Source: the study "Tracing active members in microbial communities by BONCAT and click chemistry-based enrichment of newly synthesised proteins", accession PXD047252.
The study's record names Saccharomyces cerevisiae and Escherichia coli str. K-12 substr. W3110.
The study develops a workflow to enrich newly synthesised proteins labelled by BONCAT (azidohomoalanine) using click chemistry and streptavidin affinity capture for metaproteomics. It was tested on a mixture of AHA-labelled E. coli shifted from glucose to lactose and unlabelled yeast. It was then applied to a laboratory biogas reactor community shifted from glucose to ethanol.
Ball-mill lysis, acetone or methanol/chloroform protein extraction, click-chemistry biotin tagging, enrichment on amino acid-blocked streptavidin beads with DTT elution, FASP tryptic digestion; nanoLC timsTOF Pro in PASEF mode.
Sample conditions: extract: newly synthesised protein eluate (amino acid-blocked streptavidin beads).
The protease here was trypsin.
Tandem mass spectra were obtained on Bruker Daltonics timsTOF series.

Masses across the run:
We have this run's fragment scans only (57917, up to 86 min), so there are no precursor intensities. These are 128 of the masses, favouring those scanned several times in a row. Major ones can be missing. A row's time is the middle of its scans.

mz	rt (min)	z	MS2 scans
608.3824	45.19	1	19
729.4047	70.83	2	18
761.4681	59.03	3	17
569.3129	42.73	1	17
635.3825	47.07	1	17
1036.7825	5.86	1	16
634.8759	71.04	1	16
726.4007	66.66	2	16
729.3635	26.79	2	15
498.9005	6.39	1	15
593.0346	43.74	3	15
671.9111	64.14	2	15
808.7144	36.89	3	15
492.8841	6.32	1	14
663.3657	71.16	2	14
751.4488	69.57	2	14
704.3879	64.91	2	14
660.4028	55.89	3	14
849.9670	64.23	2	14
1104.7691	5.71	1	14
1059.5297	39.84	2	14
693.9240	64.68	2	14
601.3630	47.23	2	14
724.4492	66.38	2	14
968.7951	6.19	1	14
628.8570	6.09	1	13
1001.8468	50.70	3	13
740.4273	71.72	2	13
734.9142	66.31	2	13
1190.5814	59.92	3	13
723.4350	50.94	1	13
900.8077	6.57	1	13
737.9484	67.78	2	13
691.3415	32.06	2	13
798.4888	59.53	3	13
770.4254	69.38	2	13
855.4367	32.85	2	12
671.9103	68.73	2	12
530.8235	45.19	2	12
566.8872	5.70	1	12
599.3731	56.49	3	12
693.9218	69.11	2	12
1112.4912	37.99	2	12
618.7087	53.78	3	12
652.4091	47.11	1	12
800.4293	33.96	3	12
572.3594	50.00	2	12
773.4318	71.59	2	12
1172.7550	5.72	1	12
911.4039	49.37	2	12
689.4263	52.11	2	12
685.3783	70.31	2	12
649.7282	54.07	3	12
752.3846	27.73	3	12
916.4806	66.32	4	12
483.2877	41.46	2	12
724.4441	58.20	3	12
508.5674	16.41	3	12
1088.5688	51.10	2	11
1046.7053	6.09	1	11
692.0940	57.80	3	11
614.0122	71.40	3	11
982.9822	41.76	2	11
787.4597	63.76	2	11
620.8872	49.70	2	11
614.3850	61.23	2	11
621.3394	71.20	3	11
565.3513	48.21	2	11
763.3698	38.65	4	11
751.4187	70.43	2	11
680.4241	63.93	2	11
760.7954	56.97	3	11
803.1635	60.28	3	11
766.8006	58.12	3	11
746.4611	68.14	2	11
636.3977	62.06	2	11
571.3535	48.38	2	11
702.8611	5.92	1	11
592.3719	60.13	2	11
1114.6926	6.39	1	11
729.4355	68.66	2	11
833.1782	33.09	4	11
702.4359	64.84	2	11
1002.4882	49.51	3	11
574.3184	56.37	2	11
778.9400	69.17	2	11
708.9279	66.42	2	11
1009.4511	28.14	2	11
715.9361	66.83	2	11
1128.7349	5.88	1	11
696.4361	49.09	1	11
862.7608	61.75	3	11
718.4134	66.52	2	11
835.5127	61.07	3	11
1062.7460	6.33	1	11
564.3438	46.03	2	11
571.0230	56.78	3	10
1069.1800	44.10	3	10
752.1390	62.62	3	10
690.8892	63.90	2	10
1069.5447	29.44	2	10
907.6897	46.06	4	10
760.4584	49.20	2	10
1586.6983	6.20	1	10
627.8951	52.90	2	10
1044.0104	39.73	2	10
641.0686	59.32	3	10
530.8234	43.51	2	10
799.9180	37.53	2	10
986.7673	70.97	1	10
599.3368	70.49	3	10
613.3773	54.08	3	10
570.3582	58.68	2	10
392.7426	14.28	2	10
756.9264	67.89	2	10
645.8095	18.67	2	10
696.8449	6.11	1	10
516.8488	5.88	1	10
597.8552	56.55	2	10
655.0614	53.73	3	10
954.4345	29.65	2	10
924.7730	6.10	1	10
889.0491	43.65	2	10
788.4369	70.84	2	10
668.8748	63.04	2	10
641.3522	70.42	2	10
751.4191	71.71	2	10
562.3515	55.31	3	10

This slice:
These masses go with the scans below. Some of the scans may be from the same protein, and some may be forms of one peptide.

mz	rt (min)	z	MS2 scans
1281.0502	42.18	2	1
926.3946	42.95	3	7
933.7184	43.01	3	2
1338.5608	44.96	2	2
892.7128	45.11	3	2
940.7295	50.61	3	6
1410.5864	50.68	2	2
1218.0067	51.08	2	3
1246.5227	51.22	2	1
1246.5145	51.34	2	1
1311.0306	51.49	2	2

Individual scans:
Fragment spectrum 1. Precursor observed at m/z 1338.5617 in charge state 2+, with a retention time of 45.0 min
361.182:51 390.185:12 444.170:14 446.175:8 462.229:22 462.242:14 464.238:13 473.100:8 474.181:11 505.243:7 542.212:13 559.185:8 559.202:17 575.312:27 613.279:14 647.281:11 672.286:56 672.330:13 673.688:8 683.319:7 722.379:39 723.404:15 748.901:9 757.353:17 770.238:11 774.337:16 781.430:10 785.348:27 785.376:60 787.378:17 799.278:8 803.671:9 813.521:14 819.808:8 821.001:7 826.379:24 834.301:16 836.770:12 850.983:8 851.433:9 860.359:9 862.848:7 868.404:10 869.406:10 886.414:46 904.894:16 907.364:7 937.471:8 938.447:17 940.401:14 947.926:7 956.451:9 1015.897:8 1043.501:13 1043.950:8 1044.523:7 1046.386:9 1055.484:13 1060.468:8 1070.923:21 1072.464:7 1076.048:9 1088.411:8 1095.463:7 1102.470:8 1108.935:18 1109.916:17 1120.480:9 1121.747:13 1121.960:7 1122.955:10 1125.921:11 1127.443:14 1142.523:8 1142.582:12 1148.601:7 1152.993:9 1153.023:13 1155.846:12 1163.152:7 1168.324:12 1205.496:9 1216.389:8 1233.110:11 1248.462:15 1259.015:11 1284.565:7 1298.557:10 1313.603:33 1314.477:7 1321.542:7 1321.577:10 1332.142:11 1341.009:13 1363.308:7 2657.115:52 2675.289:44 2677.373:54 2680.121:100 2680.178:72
Ions assigned: 785.38 [b8]; 672.29 [b7]; 361.18 [y3]; 886.41 [b9]; 722.38 [y6]; 1313.60 [y11]; 575.31 [y5]; 462.23 [y4]; 559.20 [b6]; 938.45 [y8]; 444.17 [b5]; 869.41 [b9-H2O M+1]; 868.40 [b9-H2O]; 851.43 [y7]
Leading candidate: DADAADLITSDC[Carbamidomethyl]DPYDSEFITGER (confident, 99%)
From: Isocitrate lyase (aceA, P0A9G6)

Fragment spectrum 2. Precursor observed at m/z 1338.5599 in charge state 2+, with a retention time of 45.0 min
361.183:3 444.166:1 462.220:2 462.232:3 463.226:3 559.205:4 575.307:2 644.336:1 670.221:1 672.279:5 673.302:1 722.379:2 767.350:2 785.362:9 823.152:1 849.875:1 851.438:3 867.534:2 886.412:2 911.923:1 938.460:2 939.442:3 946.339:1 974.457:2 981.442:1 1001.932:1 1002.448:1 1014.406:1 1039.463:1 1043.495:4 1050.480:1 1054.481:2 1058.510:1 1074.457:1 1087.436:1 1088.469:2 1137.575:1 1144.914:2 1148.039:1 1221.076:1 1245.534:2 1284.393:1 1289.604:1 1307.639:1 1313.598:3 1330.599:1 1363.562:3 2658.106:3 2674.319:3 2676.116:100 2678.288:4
Same precursor as scan 1 and at about the same time. Recurring here: scan 1's b9, y3, y4, y5, y6, y7, y8 and y11.
Ions assigned: 2676.12 [precursor]; 785.36 [b8]; 672.28 [b7]; 559.21 [b6]; 1313.60 [y11]; 361.18 [y3]; 462.23 [y4]; 851.44 [y7]; 886.41 [b9]; 722.38 [y6]; 1245.53 [y22^2]; 575.31 [y5]; 767.35 [b8-H2O]; 938.46 [y8]; 1088.47 [b11]; 444.17 [b5]; 1050.48 [y18-H2O^2]
Leading candidate: DADAADLITSDC[Carbamidomethyl]DPYDSEFITGER (confident, 99%)
From: Isocitrate lyase (aceA, P0A9G6)

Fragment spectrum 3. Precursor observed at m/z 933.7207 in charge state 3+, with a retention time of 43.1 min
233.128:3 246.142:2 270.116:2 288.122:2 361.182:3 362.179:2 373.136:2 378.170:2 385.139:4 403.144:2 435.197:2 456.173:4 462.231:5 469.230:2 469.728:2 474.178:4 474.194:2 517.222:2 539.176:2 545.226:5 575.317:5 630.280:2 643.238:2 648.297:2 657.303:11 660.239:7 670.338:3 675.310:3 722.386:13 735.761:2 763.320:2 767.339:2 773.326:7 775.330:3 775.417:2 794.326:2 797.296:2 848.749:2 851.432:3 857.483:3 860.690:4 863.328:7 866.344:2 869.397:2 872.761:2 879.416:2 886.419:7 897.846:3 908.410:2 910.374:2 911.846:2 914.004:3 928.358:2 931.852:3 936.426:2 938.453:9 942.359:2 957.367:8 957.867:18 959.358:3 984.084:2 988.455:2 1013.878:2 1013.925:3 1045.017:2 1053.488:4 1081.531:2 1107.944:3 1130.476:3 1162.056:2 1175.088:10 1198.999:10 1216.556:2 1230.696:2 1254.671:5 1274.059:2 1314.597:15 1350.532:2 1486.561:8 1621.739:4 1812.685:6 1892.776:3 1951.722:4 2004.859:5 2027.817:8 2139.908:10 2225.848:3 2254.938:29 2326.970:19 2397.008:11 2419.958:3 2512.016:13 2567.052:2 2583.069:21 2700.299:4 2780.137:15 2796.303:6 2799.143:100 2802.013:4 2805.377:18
Against scan 1, the neutral mass is about 123.03 Da heavier. The peaks in common include scan 1's y3, y4, y5, y6, y7 and y8.
Ions assigned: 2799.14 [precursor]; 2254.94 [y19]; 2583.07 [y23]; 722.39 [y6]; 2512.02 [y22]; 657.30 [y11^2]; 2397.01 [y21]; 2139.91 [y18]; 1199.00 [y21^2]; 938.45 [y8]; 1486.56 [b14]; 957.37 [y16^2]; 886.42 [b9]; 863.33 [y14^2]; 660.24 [b7]; 773.33 [b8]; 1812.69 [y15]; 545.23 [b6]; 575.32 [y5]; 462.23 [y4]; 1053.49 [y9]; 474.18 [b5]; 385.14 [b4-H2O]; 456.17 [b5-H2O]; 851.43 [y7]; 897.85 [y15-H2O^2]; 1013.93 [y17^2]; 361.18 [y3]; 1216.56 [y10]; 403.14 [b4]; 517.22 [a6]; 288.12 [b3]; 469.73 [y8^2]; 373.14 [internal DADA]; 648.30 [y11-H2O^2]
Leading candidate: TDADAADLITSDC[Carbamidomethyl]DPYDSEFITGER, carrying a sodium ion in place of a proton (+21.982 Da) at an undetermined site (fairly confident, 90%)
From: Isocitrate lyase (aceA, P0A9G6)

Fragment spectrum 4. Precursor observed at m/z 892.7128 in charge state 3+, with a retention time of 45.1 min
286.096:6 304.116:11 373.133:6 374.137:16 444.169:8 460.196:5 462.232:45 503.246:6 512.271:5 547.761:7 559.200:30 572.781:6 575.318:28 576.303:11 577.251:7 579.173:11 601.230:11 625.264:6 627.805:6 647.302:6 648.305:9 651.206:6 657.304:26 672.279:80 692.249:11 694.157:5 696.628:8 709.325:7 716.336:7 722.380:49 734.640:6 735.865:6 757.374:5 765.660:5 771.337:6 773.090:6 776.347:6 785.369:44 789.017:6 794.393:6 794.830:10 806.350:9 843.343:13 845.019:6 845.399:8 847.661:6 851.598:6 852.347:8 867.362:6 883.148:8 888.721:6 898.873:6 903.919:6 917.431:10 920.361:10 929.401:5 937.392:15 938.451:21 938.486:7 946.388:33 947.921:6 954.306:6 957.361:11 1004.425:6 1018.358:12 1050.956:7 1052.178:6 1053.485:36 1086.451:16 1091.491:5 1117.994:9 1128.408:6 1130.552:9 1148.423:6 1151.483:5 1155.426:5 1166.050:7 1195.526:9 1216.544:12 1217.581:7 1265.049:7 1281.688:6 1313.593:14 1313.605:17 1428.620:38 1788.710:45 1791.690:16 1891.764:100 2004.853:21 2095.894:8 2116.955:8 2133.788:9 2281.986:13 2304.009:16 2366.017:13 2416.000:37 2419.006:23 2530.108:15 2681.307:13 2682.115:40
The same neutral mass as scan 1, at another charge and at about the same time. The peaks in common include scan 1's b6, b7, b8, y4, y5, y6, y8 and y11.
Ions assigned: 1891.76 [y16]; 672.28 [b7]; 722.38 [y6]; 462.23 [y4]; 785.37 [b8]; 1428.62 [y12]; 1053.49 [y9]; 946.39 [y16^2]; 559.20 [b6]; 575.32 [y5]; 657.30 [y11^2]; 2004.85 [y17]; 938.45 [y8]; 1313.61 [y11]; 2304.01 [y20]; 937.39 [y16-H2O^2]; 843.34 [y14-H2O^2]; 1216.54 [y10]; 304.12 [internal TSD]; 794.83 [y13^2]; 648.31 [y11-H2O^2]; 444.17 [b5]; 852.35 [y14^2]; 1050.96 [y18-NH3^2]; 373.13 [b4]; 757.37 [a8]
Leading candidate: DADAADLITSDC[Carbamidomethyl]DPYDSEFITGER (confident, 99%)
From: Isocitrate lyase (aceA, P0A9G6)

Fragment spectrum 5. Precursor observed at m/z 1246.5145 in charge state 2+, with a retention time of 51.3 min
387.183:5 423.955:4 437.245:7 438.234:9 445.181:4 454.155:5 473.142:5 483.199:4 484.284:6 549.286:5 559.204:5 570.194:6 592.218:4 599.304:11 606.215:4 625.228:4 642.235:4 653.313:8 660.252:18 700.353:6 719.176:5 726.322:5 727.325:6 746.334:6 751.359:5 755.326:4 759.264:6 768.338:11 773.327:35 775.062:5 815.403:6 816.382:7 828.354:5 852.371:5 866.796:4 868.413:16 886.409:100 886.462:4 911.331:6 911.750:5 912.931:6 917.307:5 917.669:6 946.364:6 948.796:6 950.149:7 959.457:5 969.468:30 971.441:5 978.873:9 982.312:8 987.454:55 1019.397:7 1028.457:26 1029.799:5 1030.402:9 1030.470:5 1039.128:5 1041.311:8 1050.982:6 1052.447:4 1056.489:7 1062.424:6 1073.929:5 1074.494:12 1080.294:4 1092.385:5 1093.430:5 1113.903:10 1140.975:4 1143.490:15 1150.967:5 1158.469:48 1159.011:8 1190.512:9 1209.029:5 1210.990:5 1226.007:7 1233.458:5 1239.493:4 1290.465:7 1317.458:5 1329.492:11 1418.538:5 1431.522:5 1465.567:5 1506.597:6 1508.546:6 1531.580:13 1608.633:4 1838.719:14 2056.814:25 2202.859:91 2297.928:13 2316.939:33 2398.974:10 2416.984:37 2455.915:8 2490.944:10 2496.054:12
Relative to scan 3, the neutral mass is about 307.13 Da lighter. Recurring here: scan 3's b7, b8 and b9.
Ions assigned: 886.41 [b9]; 2202.86 [b20]; 987.45 [b10]; 2416.98 [b22]; 773.33 [b8]; 969.47 [b10-H2O]; 1028.46 [y9]; 660.25 [b7]; 868.41 [b9-H2O]; 1143.49 [y10]; 2297.93 [b21-H2O]; 1074.49 [b11]; 768.34 [y7]; 2398.97 [b22-H2O]; 653.31 [y6]; 1056.49 [b11-H2O]; 437.25 [y4]; 1418.54 [y12]; 755.33 [b8-H2O]; 642.24 [b7-H2O]
Leading candidate: TDADAADLITSDC[Carbamidomethyl]DPYDSEFITG (confident, 99%)
From: Isocitrate lyase (aceA, P0A9G6)

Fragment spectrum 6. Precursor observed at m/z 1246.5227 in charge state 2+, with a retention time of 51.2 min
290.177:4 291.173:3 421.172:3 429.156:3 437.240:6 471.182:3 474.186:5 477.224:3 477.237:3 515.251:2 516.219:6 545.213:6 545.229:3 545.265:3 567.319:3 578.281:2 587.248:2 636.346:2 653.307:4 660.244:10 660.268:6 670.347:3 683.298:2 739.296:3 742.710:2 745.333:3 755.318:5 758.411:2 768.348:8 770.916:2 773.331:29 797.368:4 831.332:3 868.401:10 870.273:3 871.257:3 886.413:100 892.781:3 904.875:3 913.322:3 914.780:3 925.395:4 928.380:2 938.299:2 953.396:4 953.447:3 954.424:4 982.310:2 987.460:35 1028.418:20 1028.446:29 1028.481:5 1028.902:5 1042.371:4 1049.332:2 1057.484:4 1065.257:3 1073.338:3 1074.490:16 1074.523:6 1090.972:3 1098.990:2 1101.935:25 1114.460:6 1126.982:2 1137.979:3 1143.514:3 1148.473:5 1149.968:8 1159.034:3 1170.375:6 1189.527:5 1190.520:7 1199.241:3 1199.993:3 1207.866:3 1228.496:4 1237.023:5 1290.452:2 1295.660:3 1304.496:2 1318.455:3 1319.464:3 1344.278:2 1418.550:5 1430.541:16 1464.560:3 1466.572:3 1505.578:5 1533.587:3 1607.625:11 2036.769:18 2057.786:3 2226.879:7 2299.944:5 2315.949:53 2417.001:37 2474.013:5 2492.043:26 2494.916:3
Same precursor as scan 5 and at about the same time. Shared peaks include scan 5's b10, b11, b22, y4, y6, y7, y9 and y12.
Ions assigned: 886.41 [b9]; 2315.95 [b21]; 2417.00 [b22]; 987.46 [b10]; 1028.45 [y9]; 773.33 [b8]; 2492.04 [precursor]; 1074.49 [b11]; 868.40 [b9-H2O]; 660.24 [b7]; 768.35 [y7]; 1190.52 [b12 M+1]; 437.24 [y4]; 545.21 [b6]; 1189.53 [b12]; 474.19 [b5]; 755.32 [b8-H2O]; 1418.55 [y12]; 1505.58 [y13]; 653.31 [y6]; 290.18 [y3]; 1464.56 [b14]; 477.24 [internal SEFI]; 739.30 [internal PYDSEF]; 745.33 [a8]
Leading candidate: TDADAADLITSDC[Carbamidomethyl]DPYDSEFITG (confident, 99%)
From: Isocitrate lyase (aceA, P0A9G6)

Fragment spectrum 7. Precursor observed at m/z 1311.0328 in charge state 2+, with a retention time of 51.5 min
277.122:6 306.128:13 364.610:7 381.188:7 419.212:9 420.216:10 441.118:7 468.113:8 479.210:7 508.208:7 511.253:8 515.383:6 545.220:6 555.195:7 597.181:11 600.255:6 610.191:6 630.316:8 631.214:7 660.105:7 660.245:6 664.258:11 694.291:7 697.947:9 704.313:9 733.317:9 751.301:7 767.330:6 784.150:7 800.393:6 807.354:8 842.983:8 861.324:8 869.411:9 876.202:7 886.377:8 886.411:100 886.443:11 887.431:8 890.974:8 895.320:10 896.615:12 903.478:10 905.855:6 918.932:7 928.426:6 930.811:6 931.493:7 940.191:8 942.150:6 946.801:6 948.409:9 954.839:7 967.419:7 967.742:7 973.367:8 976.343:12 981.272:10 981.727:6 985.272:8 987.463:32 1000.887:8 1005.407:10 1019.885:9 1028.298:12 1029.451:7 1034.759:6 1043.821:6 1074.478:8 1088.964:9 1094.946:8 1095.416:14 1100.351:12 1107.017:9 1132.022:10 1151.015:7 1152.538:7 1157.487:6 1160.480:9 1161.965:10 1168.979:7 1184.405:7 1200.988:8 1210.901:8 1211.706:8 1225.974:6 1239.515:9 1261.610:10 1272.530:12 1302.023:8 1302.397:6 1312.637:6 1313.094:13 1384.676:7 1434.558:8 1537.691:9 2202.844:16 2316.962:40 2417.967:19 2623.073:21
Against scan 6, the neutral mass is about 129.02 Da heavier. Shared peaks include that scan's b6, b7, b9, b10 and b11. Shifted by that mass: that scan's y9 to 1157.49 (y10 here).
Ions assigned: 886.41 [b9]; 987.46 [b10]; 2202.84 [b20]; 306.13 [y3]; 1272.53 [y11]; 419.21 [y4]; 1302.02 [precursor-H2O^2]; 1074.48 [b11]; 660.25 [b7]; 1157.49 [y10]; 545.22 [b6]
Leading candidate: TDADAADLITSDC[Carbamidomethyl]DPYDSEFITGE (fairly confident, 90%)
From: Isocitrate lyase (aceA, P0A9G6)

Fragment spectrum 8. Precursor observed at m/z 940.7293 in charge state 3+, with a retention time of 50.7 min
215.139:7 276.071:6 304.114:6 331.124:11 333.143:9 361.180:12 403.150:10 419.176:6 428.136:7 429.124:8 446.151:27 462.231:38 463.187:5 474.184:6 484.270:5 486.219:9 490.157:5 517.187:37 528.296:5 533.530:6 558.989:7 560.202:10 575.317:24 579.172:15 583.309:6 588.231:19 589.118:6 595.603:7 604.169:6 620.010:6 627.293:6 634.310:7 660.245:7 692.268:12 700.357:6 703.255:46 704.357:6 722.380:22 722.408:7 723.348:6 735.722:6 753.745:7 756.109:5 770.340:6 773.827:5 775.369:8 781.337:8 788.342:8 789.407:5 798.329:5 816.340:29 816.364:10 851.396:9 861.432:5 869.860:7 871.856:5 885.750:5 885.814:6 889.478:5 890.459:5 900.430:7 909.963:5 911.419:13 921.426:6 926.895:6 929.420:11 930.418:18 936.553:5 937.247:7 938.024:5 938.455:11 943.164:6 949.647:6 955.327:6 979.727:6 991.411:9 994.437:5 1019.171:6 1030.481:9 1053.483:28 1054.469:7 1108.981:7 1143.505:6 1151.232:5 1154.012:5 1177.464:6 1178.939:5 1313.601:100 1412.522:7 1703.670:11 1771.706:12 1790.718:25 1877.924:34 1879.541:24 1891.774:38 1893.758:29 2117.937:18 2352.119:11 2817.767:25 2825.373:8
Against scan 3, the neutral mass is about 21.03 Da heavier. Recurring here: scan 3's y3, y4, y5, y6, y8 and y9.
Ions assigned: 1313.60 [y11]; 703.26 [b7]; 462.23 [y4]; 1891.77 [y16]; 517.19 [b5]; 816.34 [b8]; 1053.48 [y9]; 446.15 [b4]; 1790.72 [y15]; 575.32 [y5]; 722.38 [y6]; 588.23 [b6]; 2117.94 [y18]; 911.42 [b9-H2O]; 361.18 [y3]; 1703.67 [y14]; 929.42 [b9]; 938.46 [y8]; 331.12 [b3]; 1030.48 [b10]; 788.34 [a8]; 428.14 [b4-H2O]; 215.14 [internal IT]; 921.43 [y8-NH3]; 304.11 [internal TSD]; 1143.51 [y20-H2O^2]; 798.33 [b8-H2O]
Leading candidate: [Carbamyl]-TDADAADLITSDC[Carbamidomethyl]DPYDSEFITGER (fairly confident, 85%)
From: Isocitrate lyase (aceA, P0A9G6)

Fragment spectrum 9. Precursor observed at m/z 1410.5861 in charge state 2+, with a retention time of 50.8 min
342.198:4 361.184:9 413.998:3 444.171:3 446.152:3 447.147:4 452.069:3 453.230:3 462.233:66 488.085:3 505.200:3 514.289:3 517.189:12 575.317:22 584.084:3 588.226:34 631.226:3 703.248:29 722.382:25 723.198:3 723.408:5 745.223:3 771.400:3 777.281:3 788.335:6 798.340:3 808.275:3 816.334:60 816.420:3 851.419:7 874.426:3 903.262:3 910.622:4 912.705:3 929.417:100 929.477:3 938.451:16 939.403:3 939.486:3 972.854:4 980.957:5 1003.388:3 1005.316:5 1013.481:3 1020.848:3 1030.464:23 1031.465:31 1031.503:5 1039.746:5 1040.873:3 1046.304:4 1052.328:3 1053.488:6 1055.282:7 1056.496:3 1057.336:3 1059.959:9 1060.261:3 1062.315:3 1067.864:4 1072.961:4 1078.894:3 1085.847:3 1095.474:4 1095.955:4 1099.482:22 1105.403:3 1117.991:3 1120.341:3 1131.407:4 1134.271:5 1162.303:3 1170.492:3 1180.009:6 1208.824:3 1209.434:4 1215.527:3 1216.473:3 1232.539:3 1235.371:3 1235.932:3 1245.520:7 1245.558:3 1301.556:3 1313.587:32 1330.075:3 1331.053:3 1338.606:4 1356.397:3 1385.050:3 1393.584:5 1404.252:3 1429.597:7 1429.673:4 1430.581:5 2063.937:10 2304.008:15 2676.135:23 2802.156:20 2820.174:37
The same neutral mass as scan 8, in a different charge state and at about the same time. The peaks in common include scan 8's b10, y3, y4, y5, y6, y8, y9 and y11.
Ions assigned: 929.42 [b9]; 462.23 [y4]; 816.33 [b8]; 2820.17 [precursor]; 588.23 [b6]; 1313.59 [y11]; 703.25 [b7]; 722.38 [y6]; 2676.14 [y24]; 1030.46 [b10]; 1099.48 [b11-H2O]; 575.32 [y5]; 938.45 [y8]; 2304.01 [y20]; 517.19 [b5]; 361.18 [y3]; 851.42 [y7]; 1245.52 [y22^2]; 1053.49 [y9]; 798.34 [b8-H2O]; 1232.54 [b12]; 1330.08 [y24-NH3^2]; 446.15 [b4]
Leading candidate: [Carbamyl]-TDADAADLITSDC[Carbamidomethyl]DPYDSEFITGER (fairly confident, 90%)
From: Isocitrate lyase (aceA, P0A9G6)

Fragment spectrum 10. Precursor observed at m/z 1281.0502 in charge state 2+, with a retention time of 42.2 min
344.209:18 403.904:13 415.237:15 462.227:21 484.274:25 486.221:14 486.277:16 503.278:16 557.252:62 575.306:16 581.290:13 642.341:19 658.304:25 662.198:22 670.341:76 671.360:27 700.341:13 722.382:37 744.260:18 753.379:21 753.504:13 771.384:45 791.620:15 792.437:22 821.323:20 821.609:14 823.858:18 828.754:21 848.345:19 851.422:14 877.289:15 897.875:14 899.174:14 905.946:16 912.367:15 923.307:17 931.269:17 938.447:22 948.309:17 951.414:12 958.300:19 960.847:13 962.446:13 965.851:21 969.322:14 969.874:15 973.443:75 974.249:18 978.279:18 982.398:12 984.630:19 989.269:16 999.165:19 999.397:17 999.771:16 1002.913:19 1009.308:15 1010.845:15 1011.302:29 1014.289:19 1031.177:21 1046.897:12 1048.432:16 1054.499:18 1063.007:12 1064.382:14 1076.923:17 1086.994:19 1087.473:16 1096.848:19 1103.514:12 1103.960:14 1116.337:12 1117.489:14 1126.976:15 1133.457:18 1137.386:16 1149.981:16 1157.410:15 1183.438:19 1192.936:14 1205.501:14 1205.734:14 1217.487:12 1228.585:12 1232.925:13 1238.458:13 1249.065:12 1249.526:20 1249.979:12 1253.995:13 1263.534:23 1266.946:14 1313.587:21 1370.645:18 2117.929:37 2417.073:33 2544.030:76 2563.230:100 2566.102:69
Relative to scan 2, the neutral mass is about 115.02 Da lighter. The peaks in common include scan 2's y4, y5, y6, y7, y8 and y11. Moved by the same mass: that scan's b7 to 557.25 (b6 here), b8 to 670.34 (b7 here), b9 to 771.38 (b8 here), b11 to 973.44 (b10 here).
Ions assigned: 670.34 [b7]; 973.44 [b10]; 557.25 [b6]; 771.38 [b8]; 2117.93 [y18]; 722.38 [y6]; 938.45 [y8]; 1313.59 [y11]; 462.23 [y4]; 753.38 [b8-H2O]; 642.34 [a7]; 1002.91 [y17^2]; 1133.46 [b11]; 575.31 [y5]; 851.42 [y7]
Leading candidate: ADAADLITSDC[Carbamidomethyl]DPYDSEFITGER (confident, 99%)
From: Isocitrate lyase (aceA, P0A9G6)

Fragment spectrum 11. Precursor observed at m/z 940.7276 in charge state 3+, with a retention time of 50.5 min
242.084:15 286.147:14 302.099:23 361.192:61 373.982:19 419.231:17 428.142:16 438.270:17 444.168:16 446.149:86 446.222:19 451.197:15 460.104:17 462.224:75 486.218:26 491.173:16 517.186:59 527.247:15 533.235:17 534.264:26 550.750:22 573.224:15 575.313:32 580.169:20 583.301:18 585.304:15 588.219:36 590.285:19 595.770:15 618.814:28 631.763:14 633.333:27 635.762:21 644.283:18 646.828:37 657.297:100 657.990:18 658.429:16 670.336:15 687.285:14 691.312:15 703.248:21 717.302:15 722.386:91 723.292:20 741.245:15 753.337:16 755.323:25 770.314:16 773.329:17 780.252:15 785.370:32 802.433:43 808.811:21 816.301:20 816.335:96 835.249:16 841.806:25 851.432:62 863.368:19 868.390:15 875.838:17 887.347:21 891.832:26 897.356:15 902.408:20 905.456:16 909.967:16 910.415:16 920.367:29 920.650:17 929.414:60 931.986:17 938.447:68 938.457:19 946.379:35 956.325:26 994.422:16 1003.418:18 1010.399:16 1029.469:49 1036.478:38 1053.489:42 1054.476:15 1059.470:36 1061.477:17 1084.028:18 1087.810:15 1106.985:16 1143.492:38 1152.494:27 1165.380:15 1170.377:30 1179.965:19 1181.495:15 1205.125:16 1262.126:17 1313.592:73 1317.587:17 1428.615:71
The same neutral mass as scan 9, in a different charge state and at about the same time. Recurring here: that scan's b9, y4, y5, y6, y7, y8, y9 and y11.
Ions assigned: 657.30 [y11^2]; 816.34 [b8]; 722.39 [y6]; 446.15 [b4]; 462.22 [y4]; 1313.59 [y11]; 1428.62 [y12]; 851.43 [y7]; 929.41 [b9]; 517.19 [b5]; 1053.49 [y9]; 1143.49 [y20-H2O^2]; 588.22 [b6]; 1059.47 [y18^2]; 946.38 [y16^2]; 575.31 [y5]; 1152.49 [y20^2]; 302.10 [internal DAD]; 703.25 [b7]; 887.35 [y15-NH3^2]; 938.46 [y8]; 491.17 [internal DPYD]; 994.42 [y17-NH3^2]; 428.14 [b4-H2O]; 527.25 [y9^2]; 286.15 [y2-H2O]
Leading candidate: [Carbamyl]-TDADAADLITSDC[Carbamidomethyl]DPYDSEFITGER (fairly confident, 85%)
From: Isocitrate lyase (aceA, P0A9G6)

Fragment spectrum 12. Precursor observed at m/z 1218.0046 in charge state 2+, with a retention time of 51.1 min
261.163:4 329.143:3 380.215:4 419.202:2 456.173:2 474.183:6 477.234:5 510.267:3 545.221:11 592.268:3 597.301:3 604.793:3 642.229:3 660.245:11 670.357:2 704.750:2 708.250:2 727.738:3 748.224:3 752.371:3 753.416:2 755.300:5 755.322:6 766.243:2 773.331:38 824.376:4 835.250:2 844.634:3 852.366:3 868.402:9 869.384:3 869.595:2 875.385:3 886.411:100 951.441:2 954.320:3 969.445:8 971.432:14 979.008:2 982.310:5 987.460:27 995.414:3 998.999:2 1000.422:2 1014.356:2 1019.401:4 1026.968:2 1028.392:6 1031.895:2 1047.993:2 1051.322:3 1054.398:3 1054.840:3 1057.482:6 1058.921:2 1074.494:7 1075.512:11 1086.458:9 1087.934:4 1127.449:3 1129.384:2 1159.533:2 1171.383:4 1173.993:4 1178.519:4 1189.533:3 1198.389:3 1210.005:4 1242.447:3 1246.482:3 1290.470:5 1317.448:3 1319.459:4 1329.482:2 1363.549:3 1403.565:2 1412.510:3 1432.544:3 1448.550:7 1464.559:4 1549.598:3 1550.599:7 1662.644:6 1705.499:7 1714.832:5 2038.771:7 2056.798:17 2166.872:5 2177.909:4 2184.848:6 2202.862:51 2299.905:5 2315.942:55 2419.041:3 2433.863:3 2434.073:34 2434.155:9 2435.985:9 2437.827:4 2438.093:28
Against scan 5, this peptide measures about 57.02 Da lighter. Shared peaks include that scan's b7, b8, b9, b10, b11 and b20. Moved by the same mass: that scan's y4 to 380.22 (y3 here), y9 to 971.43 (y8 here), y10 to 1086.46 (y9 here).
Ions assigned: 886.41 [b9]; 2315.94 [b21]; 2202.86 [b20]; 773.33 [b8]; 987.46 [b10]; 971.43 [y8]; 545.22 [b6]; 660.25 [b7]; 868.40 [b9-H2O]; 1086.46 [y9]; 969.45 [b10-H2O]; 1074.49 [b11]; 1448.55 [y12]; 2184.85 [b20-H2O]; 474.18 [b5]; 755.32 [b8-H2O]; 477.23 [internal SEFI]; 1464.56 [b14]; 380.22 [y3]; 642.23 [b7-H2O]; 329.14 [internal ADAA]; 1549.60 [y13]; 1189.53 [b12]; 1246.48 [y10]; 456.17 [b5-H2O]
Leading candidate: TDADAADLITSDC[Carbamidomethyl]DPYDSEFIT (confident, 99%)
From: Isocitrate lyase (aceA, P0A9G6)

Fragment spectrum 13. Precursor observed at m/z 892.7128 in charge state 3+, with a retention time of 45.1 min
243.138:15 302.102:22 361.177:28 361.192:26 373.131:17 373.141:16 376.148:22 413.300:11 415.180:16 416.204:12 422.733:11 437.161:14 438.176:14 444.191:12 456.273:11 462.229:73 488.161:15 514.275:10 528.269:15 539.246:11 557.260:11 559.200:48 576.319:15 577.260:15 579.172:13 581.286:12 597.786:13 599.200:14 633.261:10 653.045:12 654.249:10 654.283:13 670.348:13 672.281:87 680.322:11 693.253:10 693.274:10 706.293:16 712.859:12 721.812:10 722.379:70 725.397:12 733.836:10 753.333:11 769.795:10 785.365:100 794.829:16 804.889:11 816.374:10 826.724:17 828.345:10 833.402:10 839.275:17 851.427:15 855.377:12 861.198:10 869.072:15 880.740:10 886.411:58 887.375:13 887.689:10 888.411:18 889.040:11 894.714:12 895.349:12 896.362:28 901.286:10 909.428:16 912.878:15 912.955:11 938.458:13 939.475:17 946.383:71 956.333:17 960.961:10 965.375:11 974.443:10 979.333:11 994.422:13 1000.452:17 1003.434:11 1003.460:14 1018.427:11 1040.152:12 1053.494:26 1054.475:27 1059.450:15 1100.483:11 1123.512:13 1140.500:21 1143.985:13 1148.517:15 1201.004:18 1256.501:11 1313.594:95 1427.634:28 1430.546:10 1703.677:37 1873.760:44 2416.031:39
Same precursor as scan 4 and at about the same time. Shared peaks include scan 4's b8, y4, y6, y8, y9, y11, y13^2 and y16^2.
Ions assigned: 785.37 [b8]; 1313.59 [y11]; 672.28 [b7]; 462.23 [y4]; 946.38 [y16^2]; 722.38 [y6]; 886.41 [b9]; 559.20 [b6]; 1873.76 [y16-H2O]; 1703.68 [y14]; 361.18 [y3]; 1053.49 [y9]; 376.15 [internal DPY]; 302.10 [b3]; 373.13 [b4]; 794.83 [y13^2]; 706.29 [y12-NH3^2]; 851.43 [y7]; 1143.99 [y20-NH3^2]; 938.46 [y8]; 994.42 [y17-NH3^2]; 833.40 [y7-H2O]
Leading candidate: DADAADLITSDC[Carbamidomethyl]DPYDSEFITGER (confident, 99%)
From: Isocitrate lyase (aceA, P0A9G6)

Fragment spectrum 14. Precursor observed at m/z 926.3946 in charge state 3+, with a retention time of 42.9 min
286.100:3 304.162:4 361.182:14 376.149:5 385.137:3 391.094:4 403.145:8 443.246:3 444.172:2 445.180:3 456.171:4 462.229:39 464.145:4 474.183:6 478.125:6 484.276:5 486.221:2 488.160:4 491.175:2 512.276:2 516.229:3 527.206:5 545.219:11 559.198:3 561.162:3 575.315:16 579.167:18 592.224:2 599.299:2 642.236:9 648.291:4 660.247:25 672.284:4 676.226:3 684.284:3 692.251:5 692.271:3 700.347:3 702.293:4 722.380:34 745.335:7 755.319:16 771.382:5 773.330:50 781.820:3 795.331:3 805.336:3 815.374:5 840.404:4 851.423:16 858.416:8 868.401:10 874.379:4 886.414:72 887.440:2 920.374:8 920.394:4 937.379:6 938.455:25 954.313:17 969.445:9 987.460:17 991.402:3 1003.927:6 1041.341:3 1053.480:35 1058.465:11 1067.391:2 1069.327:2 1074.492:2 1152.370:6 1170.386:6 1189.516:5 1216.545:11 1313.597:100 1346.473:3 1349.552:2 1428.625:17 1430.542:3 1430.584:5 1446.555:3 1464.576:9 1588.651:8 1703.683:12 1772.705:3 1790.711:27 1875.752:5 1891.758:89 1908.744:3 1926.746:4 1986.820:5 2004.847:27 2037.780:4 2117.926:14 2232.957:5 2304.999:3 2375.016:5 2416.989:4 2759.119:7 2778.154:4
Relative to scan 3, this peptide measures about 21.98 Da lighter. The peaks in common include that scan's y3, y4, y5, y6, y7, y8, y9 and y10. Moved by the same mass: scan 3's b14 to 1464.58, y15 to 1790.71, y18 to 2117.93, y19 to 2232.96, y21 to 2375.02.
Ions assigned: 1313.60 [y11]; 1891.76 [y16]; 886.41 [b9]; 773.33 [b8]; 462.23 [y4]; 1053.48 [y9]; 722.38 [y6]; 1790.71 [y15]; 2004.85 [y17]; 938.46 [y8]; 660.25 [b7]; 1428.63 [y12]; 987.46 [b10]; 575.32 [y5]; 755.32 [b8-H2O]; 851.42 [y7]; 2117.93 [y18]; 361.18 [y3]; 1703.68 [y14]; 545.22 [b6]; 1216.55 [y10]; 868.40 [b9-H2O]; 1464.58 [b14]; 642.24 [b7-H2O]; 969.45 [b10-H2O]; 1588.65 [y13]; 858.42 [a9]; 403.15 [b4]; 745.34 [a8]; 474.18 [b5]; 937.38 [y16-H2O^2]; 478.13 [internal SDC[Carbamidomethyl]D]; 527.21 [b6-H2O]; 2375.02 [y21]; 376.15 [internal DPY]; 1986.82 [y17-H2O]; 1189.52 [b12]; 2232.96 [y19]; 304.16 [y2]; 648.29 [y11-H2O^2]; 1926.75 [b18]; 920.39 [precursor-H2O^3]; 2416.99 [b22]; 2037.78 [b19-H2O]; 391.09 [internal DC[Carbamidomethyl]D]; 456.17 [b5-H2O]; 464.15 [internal TSDC[Carbamidomethyl]]; 1772.71 [y15-H2O]; 443.25 [internal DLIT]; 1908.74 [b18-H2O]; 385.14 [b4-H2O]; 1446.56 [b14-H2O]; 1074.49 [b11]; 491.18 [internal DPYD]; 1349.55 [b13]; 592.22 [internal PYDSE]
Leading candidate: TDADAADLITSDC[Carbamidomethyl]DPYDSEFITGER (confident, 99%)
From: Isocitrate lyase (aceA, P0A9G6)

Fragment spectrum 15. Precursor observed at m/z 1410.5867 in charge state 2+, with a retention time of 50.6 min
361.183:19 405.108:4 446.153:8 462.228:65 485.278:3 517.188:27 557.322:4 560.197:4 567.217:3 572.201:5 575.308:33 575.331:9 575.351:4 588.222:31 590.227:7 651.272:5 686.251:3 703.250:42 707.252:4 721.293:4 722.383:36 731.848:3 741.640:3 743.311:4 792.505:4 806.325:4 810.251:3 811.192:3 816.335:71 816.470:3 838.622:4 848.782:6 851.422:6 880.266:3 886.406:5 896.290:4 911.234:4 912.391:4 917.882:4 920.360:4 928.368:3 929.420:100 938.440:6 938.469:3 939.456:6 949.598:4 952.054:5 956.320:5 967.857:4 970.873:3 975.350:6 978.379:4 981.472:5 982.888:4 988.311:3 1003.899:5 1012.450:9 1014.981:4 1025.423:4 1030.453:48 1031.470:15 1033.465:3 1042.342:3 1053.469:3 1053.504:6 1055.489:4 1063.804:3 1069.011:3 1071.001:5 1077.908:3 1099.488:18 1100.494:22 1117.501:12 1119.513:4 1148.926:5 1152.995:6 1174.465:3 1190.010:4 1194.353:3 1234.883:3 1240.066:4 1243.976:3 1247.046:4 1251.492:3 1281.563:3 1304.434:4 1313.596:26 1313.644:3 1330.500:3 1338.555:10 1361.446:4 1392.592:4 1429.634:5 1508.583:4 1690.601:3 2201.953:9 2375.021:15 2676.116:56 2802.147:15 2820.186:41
The same precursor as scan 9 and at about the same time. Recurring here: scan 9's y4, y5, y6, y7, y8, y9, y11 and y24.
Ions assigned: 929.42 [b9]; 816.34 [b8]; 462.23 [y4]; 2676.12 [y24]; 1030.45 [b10]; 703.25 [b7]; 2820.19 [precursor]; 722.38 [y6]; 575.31 [y5]; 588.22 [b6]; 517.19 [b5]; 1313.60 [y11]; 1100.49 [b11-H2O M+1]; 361.18 [y3]; 1099.49 [b11-H2O]; 2375.02 [y21]; 1117.50 [b11]; 1338.56 [y24^2]; 1012.45 [b10-H2O]; 446.15 [b4]; 851.42 [y7]; 938.47 [y8]; 1053.47 [y9]
Leading candidate: [Carbamyl]-TDADAADLITSDC[Carbamidomethyl]DPYDSEFITGER (fairly confident, 90%)
From: Isocitrate lyase (aceA, P0A9G6)

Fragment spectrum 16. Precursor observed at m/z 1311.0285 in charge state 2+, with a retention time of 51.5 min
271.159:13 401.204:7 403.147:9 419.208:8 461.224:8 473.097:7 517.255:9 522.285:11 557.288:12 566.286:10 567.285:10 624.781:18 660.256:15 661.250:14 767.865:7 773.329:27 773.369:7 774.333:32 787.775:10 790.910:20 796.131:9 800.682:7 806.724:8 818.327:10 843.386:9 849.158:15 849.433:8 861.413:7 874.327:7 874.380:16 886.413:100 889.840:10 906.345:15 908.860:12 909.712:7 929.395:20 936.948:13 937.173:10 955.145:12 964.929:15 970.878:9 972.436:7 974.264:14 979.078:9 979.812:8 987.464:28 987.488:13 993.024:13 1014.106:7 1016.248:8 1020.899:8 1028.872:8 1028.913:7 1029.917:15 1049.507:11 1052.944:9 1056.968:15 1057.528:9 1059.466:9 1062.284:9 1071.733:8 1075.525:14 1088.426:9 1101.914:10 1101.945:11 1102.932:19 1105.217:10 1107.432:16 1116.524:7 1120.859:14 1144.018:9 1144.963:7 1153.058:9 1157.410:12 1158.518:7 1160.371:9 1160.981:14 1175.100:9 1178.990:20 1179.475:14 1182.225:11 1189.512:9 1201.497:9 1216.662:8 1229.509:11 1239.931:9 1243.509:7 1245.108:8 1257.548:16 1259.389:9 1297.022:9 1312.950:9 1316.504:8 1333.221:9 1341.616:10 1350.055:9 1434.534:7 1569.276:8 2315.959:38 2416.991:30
The same precursor as scan 7 and at about the same time. Shared peaks include that scan's b7, b9, b10 and y4.
Ions assigned: 886.41 [b9]; 2315.96 [b21]; 2416.99 [b22]; 987.46 [b10]; 773.33 [b8]; 660.26 [b7]; 566.29 [y5]; 1189.51 [b12]; 403.15 [b4]; 419.21 [y4]; 401.20 [y4-H2O]
Leading candidate: TDADAADLITSDC[Carbamidomethyl]DPYDSEFITGE (fairly confident, 90%)
From: Isocitrate lyase (aceA, P0A9G6)

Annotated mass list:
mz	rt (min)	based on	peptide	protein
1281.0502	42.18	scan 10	ADAADLITSDC[Carbamidomethyl]DPYDSEFITGER	aceA
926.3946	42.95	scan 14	TDADAADLITSDC[Carbamidomethyl]DPYDSEFITGER	aceA
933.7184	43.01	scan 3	TDADAADLITSDC[Carbamidomethyl]DPYDSEFITGER with a sodium ion in place of a proton (+21.982 Da) (unlocalised)	aceA
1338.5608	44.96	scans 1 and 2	DADAADLITSDC[Carbamidomethyl]DPYDSEFITGER	aceA
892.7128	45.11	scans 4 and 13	DADAADLITSDC[Carbamidomethyl]DPYDSEFITGER	aceA
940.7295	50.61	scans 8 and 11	[Carbamyl]-TDADAADLITSDC[Carbamidomethyl]DPYDSEFITGER	aceA
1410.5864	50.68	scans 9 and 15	[Carbamyl]-TDADAADLITSDC[Carbamidomethyl]DPYDSEFITGER	aceA
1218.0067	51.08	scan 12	TDADAADLITSDC[Carbamidomethyl]DPYDSEFIT	aceA
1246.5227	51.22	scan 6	TDADAADLITSDC[Carbamidomethyl]DPYDSEFITG	aceA
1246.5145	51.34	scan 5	TDADAADLITSDC[Carbamidomethyl]DPYDSEFITG	aceA
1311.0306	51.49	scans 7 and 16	TDADAADLITSDC[Carbamidomethyl]DPYDSEFITGE	aceA

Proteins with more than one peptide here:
- Scans 1, 2, 3, 4, 5, 6, 7, 8, 9, 10, 11, 12, 13, 14, 15 and 16: 6 peptides of Isocitrate lyase (aceA, P0A9G6). These scans cover residues 233-257 of its 434 residues.